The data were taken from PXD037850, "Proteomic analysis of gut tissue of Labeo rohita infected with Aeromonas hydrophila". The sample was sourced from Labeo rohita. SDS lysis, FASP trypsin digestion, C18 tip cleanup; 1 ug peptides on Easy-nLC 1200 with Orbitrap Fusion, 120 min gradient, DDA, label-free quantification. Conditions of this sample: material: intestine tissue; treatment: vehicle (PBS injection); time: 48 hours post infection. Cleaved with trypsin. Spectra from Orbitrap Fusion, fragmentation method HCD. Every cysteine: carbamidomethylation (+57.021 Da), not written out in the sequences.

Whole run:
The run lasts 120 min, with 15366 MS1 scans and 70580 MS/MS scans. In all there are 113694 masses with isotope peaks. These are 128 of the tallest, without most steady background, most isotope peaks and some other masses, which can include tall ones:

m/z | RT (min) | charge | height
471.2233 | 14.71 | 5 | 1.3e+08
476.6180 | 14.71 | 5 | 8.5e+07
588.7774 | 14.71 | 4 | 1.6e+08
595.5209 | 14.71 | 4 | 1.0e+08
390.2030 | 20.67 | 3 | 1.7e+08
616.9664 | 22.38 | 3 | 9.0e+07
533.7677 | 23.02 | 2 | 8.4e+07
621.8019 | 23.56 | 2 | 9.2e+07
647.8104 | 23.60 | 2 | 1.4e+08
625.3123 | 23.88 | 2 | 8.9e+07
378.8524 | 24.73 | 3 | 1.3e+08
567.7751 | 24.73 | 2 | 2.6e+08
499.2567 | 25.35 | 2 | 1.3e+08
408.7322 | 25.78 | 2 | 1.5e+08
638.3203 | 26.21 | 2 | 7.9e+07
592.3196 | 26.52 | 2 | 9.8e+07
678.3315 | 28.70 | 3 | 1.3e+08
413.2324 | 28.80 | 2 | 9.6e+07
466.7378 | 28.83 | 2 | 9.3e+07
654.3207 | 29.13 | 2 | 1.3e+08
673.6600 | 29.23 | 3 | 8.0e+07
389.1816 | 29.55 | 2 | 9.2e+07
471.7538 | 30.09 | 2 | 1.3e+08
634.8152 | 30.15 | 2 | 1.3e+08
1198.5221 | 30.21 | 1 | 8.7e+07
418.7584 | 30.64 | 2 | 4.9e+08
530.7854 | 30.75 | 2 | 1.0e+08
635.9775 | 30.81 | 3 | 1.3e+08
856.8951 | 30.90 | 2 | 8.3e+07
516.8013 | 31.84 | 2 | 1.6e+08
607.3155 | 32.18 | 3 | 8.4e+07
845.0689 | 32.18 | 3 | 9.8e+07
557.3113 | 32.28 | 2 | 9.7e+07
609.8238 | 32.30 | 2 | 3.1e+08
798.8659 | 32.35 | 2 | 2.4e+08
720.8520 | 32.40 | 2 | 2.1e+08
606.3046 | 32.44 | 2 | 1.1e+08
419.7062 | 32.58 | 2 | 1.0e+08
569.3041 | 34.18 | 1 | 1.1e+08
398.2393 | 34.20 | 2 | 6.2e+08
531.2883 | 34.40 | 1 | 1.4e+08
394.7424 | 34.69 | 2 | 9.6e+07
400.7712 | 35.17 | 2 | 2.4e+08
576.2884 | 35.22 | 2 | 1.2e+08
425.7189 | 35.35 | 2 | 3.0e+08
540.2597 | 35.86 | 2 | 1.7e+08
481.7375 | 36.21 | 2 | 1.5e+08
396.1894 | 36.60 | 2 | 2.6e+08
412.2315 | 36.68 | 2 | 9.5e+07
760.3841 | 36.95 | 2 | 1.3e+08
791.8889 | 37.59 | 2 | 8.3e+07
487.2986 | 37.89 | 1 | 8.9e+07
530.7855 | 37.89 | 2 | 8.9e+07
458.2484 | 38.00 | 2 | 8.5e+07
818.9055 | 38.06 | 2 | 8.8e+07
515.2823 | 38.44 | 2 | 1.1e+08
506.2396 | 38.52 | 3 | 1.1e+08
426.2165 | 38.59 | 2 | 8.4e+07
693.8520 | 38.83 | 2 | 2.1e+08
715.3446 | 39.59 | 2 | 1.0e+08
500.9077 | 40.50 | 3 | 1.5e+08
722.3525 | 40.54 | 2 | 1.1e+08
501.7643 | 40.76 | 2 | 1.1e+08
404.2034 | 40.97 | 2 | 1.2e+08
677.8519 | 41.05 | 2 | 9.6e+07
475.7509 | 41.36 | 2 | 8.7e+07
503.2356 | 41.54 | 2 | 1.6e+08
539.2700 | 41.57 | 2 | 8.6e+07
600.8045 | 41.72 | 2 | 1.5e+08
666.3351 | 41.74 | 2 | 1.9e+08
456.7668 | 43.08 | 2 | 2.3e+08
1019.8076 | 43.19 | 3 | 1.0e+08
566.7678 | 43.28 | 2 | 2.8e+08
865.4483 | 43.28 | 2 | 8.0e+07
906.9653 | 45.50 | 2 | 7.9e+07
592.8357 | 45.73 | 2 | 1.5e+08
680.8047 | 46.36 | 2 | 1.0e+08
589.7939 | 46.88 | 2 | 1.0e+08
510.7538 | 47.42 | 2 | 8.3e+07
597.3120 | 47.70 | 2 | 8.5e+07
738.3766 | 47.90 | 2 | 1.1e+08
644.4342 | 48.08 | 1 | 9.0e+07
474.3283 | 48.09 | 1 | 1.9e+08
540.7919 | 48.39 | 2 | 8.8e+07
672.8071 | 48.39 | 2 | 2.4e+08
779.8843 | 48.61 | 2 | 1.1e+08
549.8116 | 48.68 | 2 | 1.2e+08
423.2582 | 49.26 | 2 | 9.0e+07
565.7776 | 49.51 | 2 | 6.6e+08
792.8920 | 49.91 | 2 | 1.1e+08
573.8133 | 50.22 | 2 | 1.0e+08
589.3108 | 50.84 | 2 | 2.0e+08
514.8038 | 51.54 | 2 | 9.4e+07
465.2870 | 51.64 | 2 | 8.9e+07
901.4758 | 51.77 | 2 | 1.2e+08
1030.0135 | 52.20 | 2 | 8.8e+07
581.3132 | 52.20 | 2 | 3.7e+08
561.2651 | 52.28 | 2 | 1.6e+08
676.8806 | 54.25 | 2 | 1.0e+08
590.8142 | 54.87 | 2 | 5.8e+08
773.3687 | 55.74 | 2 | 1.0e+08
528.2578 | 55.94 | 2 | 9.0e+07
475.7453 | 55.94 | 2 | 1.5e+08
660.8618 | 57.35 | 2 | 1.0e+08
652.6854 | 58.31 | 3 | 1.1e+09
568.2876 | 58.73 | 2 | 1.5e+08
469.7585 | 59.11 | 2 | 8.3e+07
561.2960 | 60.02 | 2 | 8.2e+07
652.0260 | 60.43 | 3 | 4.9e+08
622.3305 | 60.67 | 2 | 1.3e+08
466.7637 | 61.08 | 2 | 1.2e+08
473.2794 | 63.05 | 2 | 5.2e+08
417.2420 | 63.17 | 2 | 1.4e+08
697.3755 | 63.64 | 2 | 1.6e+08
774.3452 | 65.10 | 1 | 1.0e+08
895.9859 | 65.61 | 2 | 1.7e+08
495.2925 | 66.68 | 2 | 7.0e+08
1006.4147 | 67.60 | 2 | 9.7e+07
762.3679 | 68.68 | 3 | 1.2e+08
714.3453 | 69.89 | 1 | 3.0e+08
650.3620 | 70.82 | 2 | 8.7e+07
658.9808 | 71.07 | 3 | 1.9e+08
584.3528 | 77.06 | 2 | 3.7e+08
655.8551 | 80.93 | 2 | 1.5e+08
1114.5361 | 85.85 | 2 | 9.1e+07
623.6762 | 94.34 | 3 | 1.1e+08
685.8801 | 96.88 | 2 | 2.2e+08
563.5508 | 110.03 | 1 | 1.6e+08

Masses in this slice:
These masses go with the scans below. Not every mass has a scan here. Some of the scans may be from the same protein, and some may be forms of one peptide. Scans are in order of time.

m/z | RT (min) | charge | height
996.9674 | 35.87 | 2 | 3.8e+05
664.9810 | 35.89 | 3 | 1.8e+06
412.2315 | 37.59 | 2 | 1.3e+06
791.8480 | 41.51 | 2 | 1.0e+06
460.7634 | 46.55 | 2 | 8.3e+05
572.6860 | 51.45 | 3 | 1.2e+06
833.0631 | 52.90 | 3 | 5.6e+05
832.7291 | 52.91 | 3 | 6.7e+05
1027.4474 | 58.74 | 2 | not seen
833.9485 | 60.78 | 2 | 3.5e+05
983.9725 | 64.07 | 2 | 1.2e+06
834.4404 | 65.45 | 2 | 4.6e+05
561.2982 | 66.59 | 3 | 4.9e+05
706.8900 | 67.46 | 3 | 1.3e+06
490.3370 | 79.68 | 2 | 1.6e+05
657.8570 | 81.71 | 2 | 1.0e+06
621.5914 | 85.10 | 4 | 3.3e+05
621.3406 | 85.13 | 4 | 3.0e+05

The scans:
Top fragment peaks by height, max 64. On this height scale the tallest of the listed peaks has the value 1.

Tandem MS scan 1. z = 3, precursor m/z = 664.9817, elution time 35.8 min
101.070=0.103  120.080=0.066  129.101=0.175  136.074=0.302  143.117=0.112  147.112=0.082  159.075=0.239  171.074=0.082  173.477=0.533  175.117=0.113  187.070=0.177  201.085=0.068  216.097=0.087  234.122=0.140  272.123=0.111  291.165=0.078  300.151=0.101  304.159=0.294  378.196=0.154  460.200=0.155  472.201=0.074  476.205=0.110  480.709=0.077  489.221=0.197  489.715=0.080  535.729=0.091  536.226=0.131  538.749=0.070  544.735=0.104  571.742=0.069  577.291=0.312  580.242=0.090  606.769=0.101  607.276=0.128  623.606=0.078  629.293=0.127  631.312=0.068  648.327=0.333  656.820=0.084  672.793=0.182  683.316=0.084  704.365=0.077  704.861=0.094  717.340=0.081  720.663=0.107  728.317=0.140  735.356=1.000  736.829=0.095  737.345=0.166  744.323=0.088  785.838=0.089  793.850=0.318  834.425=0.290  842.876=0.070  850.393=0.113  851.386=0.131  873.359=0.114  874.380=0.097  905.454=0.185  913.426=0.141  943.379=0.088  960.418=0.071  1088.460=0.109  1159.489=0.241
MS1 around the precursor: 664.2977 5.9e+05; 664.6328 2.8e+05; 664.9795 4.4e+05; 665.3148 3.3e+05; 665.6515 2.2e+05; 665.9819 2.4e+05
Peak identities: 147.112 = y1 +K, 291.165 = y3 +GS, 378.196 = y4 +S, 577.291 = y6 +AQ, 648.327 = y7 +A, 735.356 = y8 +S, 834.425 = y9 +V, 905.454 = y10 +A, 629.293 = b5, 744.323 = b6 +D, 873.359 = b7 +E, 960.418 = b8 +S, 480.709 = b8++, 1088.460 = b9 +Q, 544.735 = b9++, 1159.489 = b10 +A, 580.242 = b10++, 129.101 = y1-H2O, 489.221 = y5-NH3, 631.312 = y7-NH3, 717.340 = y8-H2O, 943.379 = b8-NH3, 472.201 = b8-NH3++, 535.729 = b9-H2O++, 536.226 = b9-NH3++, 571.742 = b10-NH3++, 842.876 = b16-H2O++, 159.075 = int SA, 216.097 = int SQ, 101.070 = immonium Q, 136.074 = immonium Y
Top hit: YTQHVDESQAVSAAQSGSK (99%)

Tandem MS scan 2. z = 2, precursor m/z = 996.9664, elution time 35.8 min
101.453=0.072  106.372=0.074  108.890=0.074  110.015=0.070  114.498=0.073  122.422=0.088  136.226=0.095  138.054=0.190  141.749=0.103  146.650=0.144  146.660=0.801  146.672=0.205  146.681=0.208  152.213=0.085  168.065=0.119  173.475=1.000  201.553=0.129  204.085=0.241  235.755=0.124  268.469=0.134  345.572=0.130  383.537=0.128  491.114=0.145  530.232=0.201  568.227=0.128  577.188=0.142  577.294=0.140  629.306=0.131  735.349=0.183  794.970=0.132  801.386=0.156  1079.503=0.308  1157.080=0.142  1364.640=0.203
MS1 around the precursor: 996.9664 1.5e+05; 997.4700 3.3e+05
Same neutral mass as scan 1, in a different charge state and at about the same time. Shared peaks include scan 1's b5, y6 and y8.
Peak identities: 577.294 = y6, 735.349 = y8 +SA, 1364.640 = y14, 530.232 = b4, 629.306 = b5 +V
Top hit: YTQHVDESQAVSAAQSGSK (60%)

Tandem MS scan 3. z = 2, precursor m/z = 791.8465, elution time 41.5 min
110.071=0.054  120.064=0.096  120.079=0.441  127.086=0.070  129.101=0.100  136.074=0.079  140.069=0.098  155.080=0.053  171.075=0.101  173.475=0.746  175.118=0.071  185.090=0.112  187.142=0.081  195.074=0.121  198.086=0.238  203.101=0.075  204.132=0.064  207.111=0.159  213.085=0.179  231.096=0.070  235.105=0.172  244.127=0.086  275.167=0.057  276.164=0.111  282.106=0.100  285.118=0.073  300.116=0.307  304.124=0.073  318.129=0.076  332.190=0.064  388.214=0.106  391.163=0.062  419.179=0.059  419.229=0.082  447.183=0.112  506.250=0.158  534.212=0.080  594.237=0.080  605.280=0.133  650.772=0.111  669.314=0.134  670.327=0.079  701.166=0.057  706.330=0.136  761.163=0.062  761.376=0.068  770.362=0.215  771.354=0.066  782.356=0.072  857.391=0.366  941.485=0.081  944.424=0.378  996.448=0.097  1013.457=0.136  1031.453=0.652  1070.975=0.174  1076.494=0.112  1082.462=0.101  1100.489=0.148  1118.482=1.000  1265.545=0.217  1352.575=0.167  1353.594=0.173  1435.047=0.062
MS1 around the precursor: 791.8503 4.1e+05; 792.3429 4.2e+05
Peak identities: 175.118 = y1 +R, 276.164 = y2 +T, 506.250 = y4 +TE, 669.314 = y5 +Y, 770.362 = y6 +T, 857.391 = y7 +S, 944.424 = y8 +S, 1031.453 = y9 +S, 1118.482 = y10 +S, 1265.545 = y11 +F, 1352.575 = y12 +S, 231.096 = b2 +ET, 318.129 = b3 +S, 1013.457 = y9-H2O, 1100.489 = y10-H2O, 213.085 = b2-H2O, 300.116 = b3-H2O, 447.183 = b4-H2O, 534.212 = b5-H2O, 203.101 = a2, 207.111 = int SF-CO, 235.105 = int SF, 120.079 = immonium F, 136.074 = immonium Y
Top hit: ETSFSSSSTYTETR (99%)

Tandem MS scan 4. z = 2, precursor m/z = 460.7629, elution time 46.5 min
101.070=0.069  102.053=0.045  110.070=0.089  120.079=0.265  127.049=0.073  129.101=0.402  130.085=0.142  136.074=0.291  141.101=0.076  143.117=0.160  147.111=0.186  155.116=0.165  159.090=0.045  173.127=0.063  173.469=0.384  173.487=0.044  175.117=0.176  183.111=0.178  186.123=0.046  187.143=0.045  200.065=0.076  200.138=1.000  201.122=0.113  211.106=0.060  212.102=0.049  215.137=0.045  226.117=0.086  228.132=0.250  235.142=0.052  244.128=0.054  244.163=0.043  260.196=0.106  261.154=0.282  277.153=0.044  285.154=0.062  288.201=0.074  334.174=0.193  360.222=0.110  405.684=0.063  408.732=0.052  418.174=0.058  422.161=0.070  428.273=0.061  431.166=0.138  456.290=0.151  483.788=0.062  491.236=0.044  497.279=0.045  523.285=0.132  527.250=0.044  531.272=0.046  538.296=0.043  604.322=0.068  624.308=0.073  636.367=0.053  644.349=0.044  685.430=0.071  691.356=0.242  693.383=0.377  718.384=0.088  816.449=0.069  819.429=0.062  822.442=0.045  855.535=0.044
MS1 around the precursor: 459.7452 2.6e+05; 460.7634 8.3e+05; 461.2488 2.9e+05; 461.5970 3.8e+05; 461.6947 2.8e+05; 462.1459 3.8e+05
Peak identities: 147.111 = y1 +K, 261.154 = y2 +N, 360.222 = y3 +V, 523.285 = y4 +Y, 636.367 = y5 +I, 693.383 = y6 +G, 228.132 = b2 +NL, 285.154 = b3 +G, 129.101 = y1-H2O, 130.085 = y1-NH3, 244.128 = y2-NH3, 211.106 = b2-NH3, 200.138 = a2, 334.174 = int GIY, 136.074 = immonium Y
Top hit: NLGIYVNK (99%)

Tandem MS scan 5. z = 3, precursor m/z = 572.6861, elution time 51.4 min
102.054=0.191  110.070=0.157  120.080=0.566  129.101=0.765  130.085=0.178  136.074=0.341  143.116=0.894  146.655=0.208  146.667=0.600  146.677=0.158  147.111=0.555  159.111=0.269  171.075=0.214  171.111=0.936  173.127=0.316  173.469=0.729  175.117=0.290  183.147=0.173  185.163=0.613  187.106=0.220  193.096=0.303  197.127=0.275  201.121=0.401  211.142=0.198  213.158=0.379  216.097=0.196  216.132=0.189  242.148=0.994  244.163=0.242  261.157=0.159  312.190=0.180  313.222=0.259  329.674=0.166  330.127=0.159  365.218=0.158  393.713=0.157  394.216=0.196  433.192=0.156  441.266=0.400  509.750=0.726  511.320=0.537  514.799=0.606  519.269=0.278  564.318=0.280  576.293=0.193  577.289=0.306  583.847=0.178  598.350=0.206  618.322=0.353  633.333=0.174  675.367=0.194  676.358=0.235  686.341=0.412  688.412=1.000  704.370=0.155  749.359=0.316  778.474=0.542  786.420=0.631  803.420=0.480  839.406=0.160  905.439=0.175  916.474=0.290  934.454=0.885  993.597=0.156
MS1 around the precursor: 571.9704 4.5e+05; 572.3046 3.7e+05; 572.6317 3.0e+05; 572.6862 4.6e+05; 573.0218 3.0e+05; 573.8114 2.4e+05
Peak identities: 147.111 = y1 +K, 159.111 = y3++ +AV, 511.320 = y5 +PP, 778.474 = y8 +PVA, 993.597 = y10 +SK, 688.412 = y14++, 171.111 = b2 +VA, 242.148 = b3 +A, 129.101 = y1-H2O, 130.085 = y1-NH3, 143.116 = a2, 312.190 = int PLT, 365.218 = int PVAP, 598.350 = int PLTASK
Top hit: VAAVPLTASKPVAPPAVK (90%)

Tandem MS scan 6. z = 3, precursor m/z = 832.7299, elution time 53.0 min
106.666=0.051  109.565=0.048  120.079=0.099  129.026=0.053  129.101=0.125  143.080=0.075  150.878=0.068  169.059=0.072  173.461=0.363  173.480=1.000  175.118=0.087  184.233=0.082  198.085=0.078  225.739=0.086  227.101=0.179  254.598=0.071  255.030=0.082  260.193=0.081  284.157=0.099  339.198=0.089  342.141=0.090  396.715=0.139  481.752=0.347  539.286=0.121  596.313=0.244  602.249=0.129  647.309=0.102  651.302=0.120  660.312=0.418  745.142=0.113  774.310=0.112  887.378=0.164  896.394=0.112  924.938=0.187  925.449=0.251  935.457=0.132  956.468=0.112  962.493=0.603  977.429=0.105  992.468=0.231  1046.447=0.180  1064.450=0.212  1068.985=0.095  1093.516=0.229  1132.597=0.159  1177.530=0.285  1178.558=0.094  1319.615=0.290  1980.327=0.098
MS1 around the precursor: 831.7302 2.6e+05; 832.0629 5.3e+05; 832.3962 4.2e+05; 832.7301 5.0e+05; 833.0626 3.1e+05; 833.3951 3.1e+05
Peak identities: 260.193 = y2 +LK, 935.457 = y9, 992.468 = y10 +G, 1093.516 = y11 +T, 1319.615 = y13 +PE, 660.312 = y13++, 977.429 = b9, 1064.450 = b10 +S, 1177.530 = b11 +L, 129.101 = y1-H2O, 651.302 = y13-H2O++, 1046.447 = b10-H2O, 120.079 = immonium F
Top hit: SKGQEFDNASLPETGSGCQGSVLK (90%)

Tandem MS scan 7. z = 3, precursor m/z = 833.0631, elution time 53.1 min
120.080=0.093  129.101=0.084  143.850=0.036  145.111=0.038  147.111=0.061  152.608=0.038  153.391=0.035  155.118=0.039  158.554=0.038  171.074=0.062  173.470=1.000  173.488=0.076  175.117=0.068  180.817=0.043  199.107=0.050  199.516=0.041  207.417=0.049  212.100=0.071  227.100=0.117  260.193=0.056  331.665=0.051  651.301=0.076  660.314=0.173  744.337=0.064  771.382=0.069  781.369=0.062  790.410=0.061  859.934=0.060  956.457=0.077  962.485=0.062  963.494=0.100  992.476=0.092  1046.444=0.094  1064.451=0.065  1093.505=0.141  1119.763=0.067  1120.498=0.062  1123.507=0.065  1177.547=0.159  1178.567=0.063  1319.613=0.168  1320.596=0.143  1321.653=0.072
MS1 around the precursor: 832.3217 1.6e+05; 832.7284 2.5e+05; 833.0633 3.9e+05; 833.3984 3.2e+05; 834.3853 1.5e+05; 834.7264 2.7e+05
Peak identities: 147.111 = y1 +K, 260.193 = y2 +L, 992.476 = y10, 1093.505 = y11 +T, 1319.613 = y13 +PE, 660.314 = y13++, 1064.451 = b10, 1177.547 = b11 +L, 781.369 = b15++, 129.101 = y1-H2O, 651.301 = y13-H2O++, 199.107 = b2-NH3, 1046.444 = b10-H2O, 744.337 = b14-NH3++, 120.080 = immonium F
Top hit: SKGQEFDNASLPETGSGCQGSVLK as its M+1 isotope (90%)

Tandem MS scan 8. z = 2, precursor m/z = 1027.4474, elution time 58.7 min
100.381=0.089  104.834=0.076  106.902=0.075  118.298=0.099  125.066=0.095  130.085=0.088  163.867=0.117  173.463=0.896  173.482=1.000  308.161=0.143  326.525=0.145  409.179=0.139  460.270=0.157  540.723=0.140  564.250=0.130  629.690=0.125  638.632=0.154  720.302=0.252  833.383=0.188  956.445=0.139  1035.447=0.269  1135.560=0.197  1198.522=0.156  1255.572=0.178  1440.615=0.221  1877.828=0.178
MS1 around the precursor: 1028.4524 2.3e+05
Peak identities: 720.302 = y6, 833.383 = y7 +L, 1035.447 = y9 +SD, 1198.522 = y10 +Y
Top hit: DTINNGPSGYSDLAECANR (60%)

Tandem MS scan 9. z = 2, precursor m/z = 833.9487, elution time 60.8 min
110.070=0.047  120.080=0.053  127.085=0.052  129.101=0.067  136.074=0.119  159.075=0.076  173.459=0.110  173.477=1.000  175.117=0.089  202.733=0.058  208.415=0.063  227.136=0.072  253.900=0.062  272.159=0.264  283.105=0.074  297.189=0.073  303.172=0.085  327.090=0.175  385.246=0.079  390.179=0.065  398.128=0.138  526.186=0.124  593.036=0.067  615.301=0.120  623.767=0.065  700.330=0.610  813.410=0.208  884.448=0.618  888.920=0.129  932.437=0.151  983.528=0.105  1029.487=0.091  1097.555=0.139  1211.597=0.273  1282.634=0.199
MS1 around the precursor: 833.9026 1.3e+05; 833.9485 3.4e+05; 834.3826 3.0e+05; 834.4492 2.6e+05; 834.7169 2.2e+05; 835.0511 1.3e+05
Peak identities: 175.117 = y1 +R, 303.172 = y2 +Q, 700.330 = y6, 813.410 = y7 +L, 884.448 = y8 +A, 983.528 = y9 +V, 1097.555 = y10 +N, 1211.597 = y11 +N, 1282.634 = y12 +A, 159.075 = b2 +SA, 272.159 = b3 +L, 385.246 = b4 +L
Top hit: SALLANNVALPNGEQR (99%)

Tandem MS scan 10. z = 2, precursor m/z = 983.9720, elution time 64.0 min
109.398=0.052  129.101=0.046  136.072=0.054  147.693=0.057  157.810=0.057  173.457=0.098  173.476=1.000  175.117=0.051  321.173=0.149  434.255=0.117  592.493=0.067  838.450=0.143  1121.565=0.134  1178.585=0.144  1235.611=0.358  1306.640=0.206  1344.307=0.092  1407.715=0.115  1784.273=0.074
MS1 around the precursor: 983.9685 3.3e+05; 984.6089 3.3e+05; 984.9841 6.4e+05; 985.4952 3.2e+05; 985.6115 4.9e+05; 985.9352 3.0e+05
Peak identities: 321.173 = y3 +SSK, 434.255 = y4 +L, 838.450 = y8, 1121.565 = y11 +PAD, 1178.585 = y12 +G, 1235.611 = y13 +G, 1306.640 = y14 +A, 1407.715 = y15 +T, 129.101 = y1-H2O
Top hit: AGADGSTTAGGPADGFTVLSSK (90%)

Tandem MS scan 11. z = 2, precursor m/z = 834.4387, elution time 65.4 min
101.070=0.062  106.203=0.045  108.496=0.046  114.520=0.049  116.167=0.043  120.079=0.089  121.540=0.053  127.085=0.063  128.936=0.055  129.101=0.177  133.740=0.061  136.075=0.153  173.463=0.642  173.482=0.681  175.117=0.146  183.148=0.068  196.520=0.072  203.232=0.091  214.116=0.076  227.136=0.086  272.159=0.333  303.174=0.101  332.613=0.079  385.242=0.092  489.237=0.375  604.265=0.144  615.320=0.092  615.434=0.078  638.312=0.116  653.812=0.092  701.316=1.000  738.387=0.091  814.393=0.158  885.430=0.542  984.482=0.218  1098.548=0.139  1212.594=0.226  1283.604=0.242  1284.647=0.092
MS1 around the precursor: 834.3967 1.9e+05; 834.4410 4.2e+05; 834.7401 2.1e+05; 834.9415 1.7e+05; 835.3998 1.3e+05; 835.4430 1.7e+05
Compared with scan 9, the neutral mass is about 0.98 Da heavier. The peaks in common include that scan's b3, b4, y1 and y2. Shifted by that mass: scan 9's y6 to 701.316, y7 to 814.393, y8 to 885.430, y10 to 1098.548, y11 to 1212.594.
Peak identities: 175.117 = y1 +R, 303.174 = y2 +Q, 489.237 = y4 +GE, 604.265 = y5 +N(deam), 701.316 = y6 +P, 814.393 = y7 +L, 885.430 = y8 +A, 1098.548 = y10 +NV, 1212.594 = y11 +N, 1283.604 = y12 +A, 272.159 = b3 +SAL, 385.242 = b4 +L, 214.116 = int NV, 101.070 = immonium Q
Top hit: SALLANNVALPN(deam)GEQR (99%)

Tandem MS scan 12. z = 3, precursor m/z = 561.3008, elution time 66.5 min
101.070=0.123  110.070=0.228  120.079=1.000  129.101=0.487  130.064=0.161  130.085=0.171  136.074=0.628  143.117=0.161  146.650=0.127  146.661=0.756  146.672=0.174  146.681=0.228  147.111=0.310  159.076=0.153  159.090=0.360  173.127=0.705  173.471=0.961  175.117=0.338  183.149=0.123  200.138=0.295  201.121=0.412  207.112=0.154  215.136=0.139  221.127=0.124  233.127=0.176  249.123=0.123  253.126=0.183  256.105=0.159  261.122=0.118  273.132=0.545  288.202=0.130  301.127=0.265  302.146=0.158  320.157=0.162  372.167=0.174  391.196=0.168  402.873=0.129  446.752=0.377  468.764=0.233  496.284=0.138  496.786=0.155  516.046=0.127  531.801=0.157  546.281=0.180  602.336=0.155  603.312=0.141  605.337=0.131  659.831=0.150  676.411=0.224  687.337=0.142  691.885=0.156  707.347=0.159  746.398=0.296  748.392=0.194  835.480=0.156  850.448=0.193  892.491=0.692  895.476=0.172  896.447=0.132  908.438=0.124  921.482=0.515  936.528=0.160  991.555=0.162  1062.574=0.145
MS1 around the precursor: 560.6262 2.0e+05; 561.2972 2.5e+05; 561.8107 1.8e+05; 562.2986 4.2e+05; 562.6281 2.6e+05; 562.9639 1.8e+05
Peak identities: 147.111 = y1 +K, 835.480 = y8, 892.491 = y9 +G, 446.752 = y9++, 991.555 = y10 +V, 496.284 = y10++, 531.801 = y11++ +A, 605.337 = y12++ +F, 301.127 = b2 +NW, 372.167 = b3 +A, 129.101 = y1-H2O, 130.085 = y1-NH3, 273.132 = a2, 302.146 = int ATF-H2O, 320.157 = int ATF, 391.196 = int ATFA, 101.070 = immonium Q, 110.070 = immonium H, 120.079 = immonium F, 159.090 = immonium W, 496.786 = y10++ isotope
Top hit: NWATFAVGPGHGVQLK (99%)

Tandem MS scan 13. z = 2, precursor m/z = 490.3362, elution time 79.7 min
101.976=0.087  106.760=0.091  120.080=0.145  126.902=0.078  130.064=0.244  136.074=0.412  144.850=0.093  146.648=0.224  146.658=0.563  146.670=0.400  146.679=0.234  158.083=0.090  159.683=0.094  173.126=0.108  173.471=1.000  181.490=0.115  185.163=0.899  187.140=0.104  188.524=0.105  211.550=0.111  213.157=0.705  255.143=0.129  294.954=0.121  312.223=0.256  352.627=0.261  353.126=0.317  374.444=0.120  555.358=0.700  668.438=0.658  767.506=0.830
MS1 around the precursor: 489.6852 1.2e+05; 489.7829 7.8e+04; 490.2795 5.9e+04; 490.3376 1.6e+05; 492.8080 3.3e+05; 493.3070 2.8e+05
Peak identities: 555.358 = y5, 668.438 = y6 +L, 767.506 = y7 +V, 213.157 = b2 +IV, 312.223 = b3 +V, 255.143 = y2-NH3, 185.163 = a2
Top hit: IVVLGLLPR (90%)

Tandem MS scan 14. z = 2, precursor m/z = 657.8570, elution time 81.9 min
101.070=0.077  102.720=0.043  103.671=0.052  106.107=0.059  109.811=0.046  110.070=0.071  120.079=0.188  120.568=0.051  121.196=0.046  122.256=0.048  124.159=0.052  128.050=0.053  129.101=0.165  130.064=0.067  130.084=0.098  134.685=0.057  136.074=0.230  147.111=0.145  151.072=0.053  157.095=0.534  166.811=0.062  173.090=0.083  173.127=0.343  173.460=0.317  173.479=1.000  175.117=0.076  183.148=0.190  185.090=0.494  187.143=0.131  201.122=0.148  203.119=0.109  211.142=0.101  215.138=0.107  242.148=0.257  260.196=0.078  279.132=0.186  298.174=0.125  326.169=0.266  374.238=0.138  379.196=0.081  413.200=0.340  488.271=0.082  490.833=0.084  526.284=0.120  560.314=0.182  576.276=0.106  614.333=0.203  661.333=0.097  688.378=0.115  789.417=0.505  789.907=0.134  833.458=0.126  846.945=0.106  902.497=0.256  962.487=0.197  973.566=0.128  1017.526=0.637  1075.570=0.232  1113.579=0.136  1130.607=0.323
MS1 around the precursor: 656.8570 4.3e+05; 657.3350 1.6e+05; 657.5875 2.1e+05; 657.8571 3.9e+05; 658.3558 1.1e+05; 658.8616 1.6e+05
Peak identities: 147.111 = y1 +K, 260.196 = y2 +L, 374.238 = y3 +N, 560.314 = y4 +W, 688.378 = y5 +Q, 789.417 = y6 +T, 902.497 = y7 +L, 1017.526 = y8 +D, 1130.607 = y9 +L, 614.333 = y10++ +P, 185.090 = b2 +SP, 298.174 = b3 +L, 413.200 = b4 +D, 526.284 = b5 +L, 129.101 = y1-H2O, 130.084 = y1-NH3, 1113.579 = y9-NH3, 157.095 = a2, 183.148 = int PL-CO, 187.143 = int LT-CO, 211.142 = int PL, 215.138 = int LT, 326.169 = int PLD, 101.070 = immonium Q
Top hit: SPLDLTQWNLK (99%)

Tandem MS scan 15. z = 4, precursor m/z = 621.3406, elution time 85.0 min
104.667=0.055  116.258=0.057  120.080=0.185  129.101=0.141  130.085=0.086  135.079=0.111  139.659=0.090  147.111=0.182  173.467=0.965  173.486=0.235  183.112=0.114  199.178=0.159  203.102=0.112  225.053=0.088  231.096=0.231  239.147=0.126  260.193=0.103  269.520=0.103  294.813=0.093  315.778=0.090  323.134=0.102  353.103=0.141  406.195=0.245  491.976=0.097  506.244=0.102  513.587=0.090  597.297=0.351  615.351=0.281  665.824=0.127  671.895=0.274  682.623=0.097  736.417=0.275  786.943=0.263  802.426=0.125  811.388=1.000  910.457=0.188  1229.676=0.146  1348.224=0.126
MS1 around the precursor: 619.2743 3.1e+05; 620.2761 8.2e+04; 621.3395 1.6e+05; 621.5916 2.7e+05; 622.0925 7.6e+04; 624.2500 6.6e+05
Peak identities: 147.111 = y1 +K, 260.193 = y2 +L, 615.351 = y11++, 671.895 = y12++ +L, 736.417 = y13++ +E, 786.943 = y14++ +T, 597.297 = b5, 811.388 = b7 +VD, 406.195 = b7++, 910.457 = b8 +V, 129.101 = y1-H2O, 130.085 = y1-NH3, 239.147 = b2-NH3, 120.080 = b2-NH3++, 203.102 = int TE-CO, 231.096 = int TE
Top hit: VRPEDVDVTELSNEGLKDLLLK (90%)

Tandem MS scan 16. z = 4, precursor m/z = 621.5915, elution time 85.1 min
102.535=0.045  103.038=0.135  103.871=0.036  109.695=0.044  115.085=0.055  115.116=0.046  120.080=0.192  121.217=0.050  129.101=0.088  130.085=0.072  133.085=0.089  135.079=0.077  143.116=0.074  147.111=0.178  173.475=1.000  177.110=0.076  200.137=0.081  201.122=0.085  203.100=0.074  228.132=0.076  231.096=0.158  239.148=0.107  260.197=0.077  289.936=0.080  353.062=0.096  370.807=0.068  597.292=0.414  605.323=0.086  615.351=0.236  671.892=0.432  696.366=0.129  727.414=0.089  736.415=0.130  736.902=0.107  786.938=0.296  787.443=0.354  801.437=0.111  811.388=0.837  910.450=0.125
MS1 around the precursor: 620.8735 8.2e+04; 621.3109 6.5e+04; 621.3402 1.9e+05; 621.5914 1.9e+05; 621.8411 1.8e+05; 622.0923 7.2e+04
Peak identities: 147.111 = y1 +K, 260.197 = y2 +L, 615.351 = y11++, 671.892 = y12++ +L, 736.415 = y13++ +E, 786.938 = y14++ +T, 597.292 = b5, 696.366 = b6 +V, 811.388 = b7 +D, 910.450 = b8 +V, 129.101 = y1-H2O, 130.085 = y1-NH3, 727.414 = y13-H2O++, 239.148 = b2-NH3, 120.080 = b2-NH3++, 201.122 = int VT, 203.100 = int TE-CO, 231.096 = int TE, 787.443 = y14++ isotope
Top hit: VRPEDVDVTELSNEGLKDLLLK as its M+1 isotope (90%)

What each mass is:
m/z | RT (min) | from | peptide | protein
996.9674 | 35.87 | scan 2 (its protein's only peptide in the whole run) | YTQHVDESQAVSAAQSGSK (uncertain) | EMILIN-1 (A0ABQ8LP27), if the peptide is right (rests on one peptide)
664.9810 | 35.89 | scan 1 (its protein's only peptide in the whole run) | YTQHVDESQAVSAAQSGSK | EMILIN-1 (A0ABQ8LP27) (rests on one peptide)
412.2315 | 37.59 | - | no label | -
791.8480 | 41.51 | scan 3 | ETSFSSSSTYTETR | Lamina-associated polypeptide 2-like isoform X3 (A0A498MLA5)
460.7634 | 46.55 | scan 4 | NLGIYVNK | exo-alpha-sialidase (A0A498NC87)
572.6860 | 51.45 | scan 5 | VAAVPLTASKPVAPPAVK | Lamina-associated polypeptide 2-like isoform X3 (A0A498MLA5)
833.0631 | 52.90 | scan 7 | SKGQEFDNASLPETGSGCQGSVLK as its M+1 isotope | exo-alpha-sialidase (A0A498NC87)
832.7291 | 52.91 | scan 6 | SKGQEFDNASLPETGSGCQGSVLK | exo-alpha-sialidase (A0A498NC87)
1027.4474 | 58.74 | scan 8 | DTINNGPSGYSDLAECANR (uncertain) | exo-alpha-sialidase (A0A498NC87), if the peptide is right
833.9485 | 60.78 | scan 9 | SALLANNVALPNGEQR | Lamina-associated polypeptide 2-like isoform X3 (A0A498MLA5)
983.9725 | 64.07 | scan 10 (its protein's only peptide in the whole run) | AGADGSTTAGGPADGFTVLSSK | Core histone macro-isoform X1 (A0A498N6R8) (rests on one peptide)
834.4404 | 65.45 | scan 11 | SALLANNVALPN(deam)GEQR | Lamina-associated polypeptide 2-like isoform X3 (A0A498MLA5)
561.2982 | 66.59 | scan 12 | NWATFAVGPGHGVQLK | exo-alpha-sialidase (A0A498NC87)
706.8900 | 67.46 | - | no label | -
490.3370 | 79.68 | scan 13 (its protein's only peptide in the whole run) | IVVLGLLPR | 1-alkyl-2-acetylglycerophosphocholine esterase (A0A498L2U2) (rests on one peptide)
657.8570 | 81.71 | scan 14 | SPLDLTQWNLK | exo-alpha-sialidase (A0A498NC87)
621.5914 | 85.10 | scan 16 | VRPEDVDVTELSNEGLKDLLLK as its M+1 isotope | Lamina-associated polypeptide 2-like isoform X3 (A0A498MLA5)
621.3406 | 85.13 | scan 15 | VRPEDVDVTELSNEGLKDLLLK | Lamina-associated polypeptide 2-like isoform X3 (A0A498MLA5)

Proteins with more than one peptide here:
- Scans 3, 5, 9, 11, 15 and 16: 4 peptides of Lamina-associated polypeptide 2-like isoform X3 (ROHU_026594, A0A498MLA5). These scans cover residues 18-33, 88-109, 512-525 and 530-547 of its 596 residues.
- Scans 4, 6, 7, 12 and 14: 4 peptides of exo-alpha-sialidase (ROHU_020458, A0A498NC87). These scans cover residues 69-84, 162-185 and 208-226 of its 282 residues. Scan 8 may belong here too.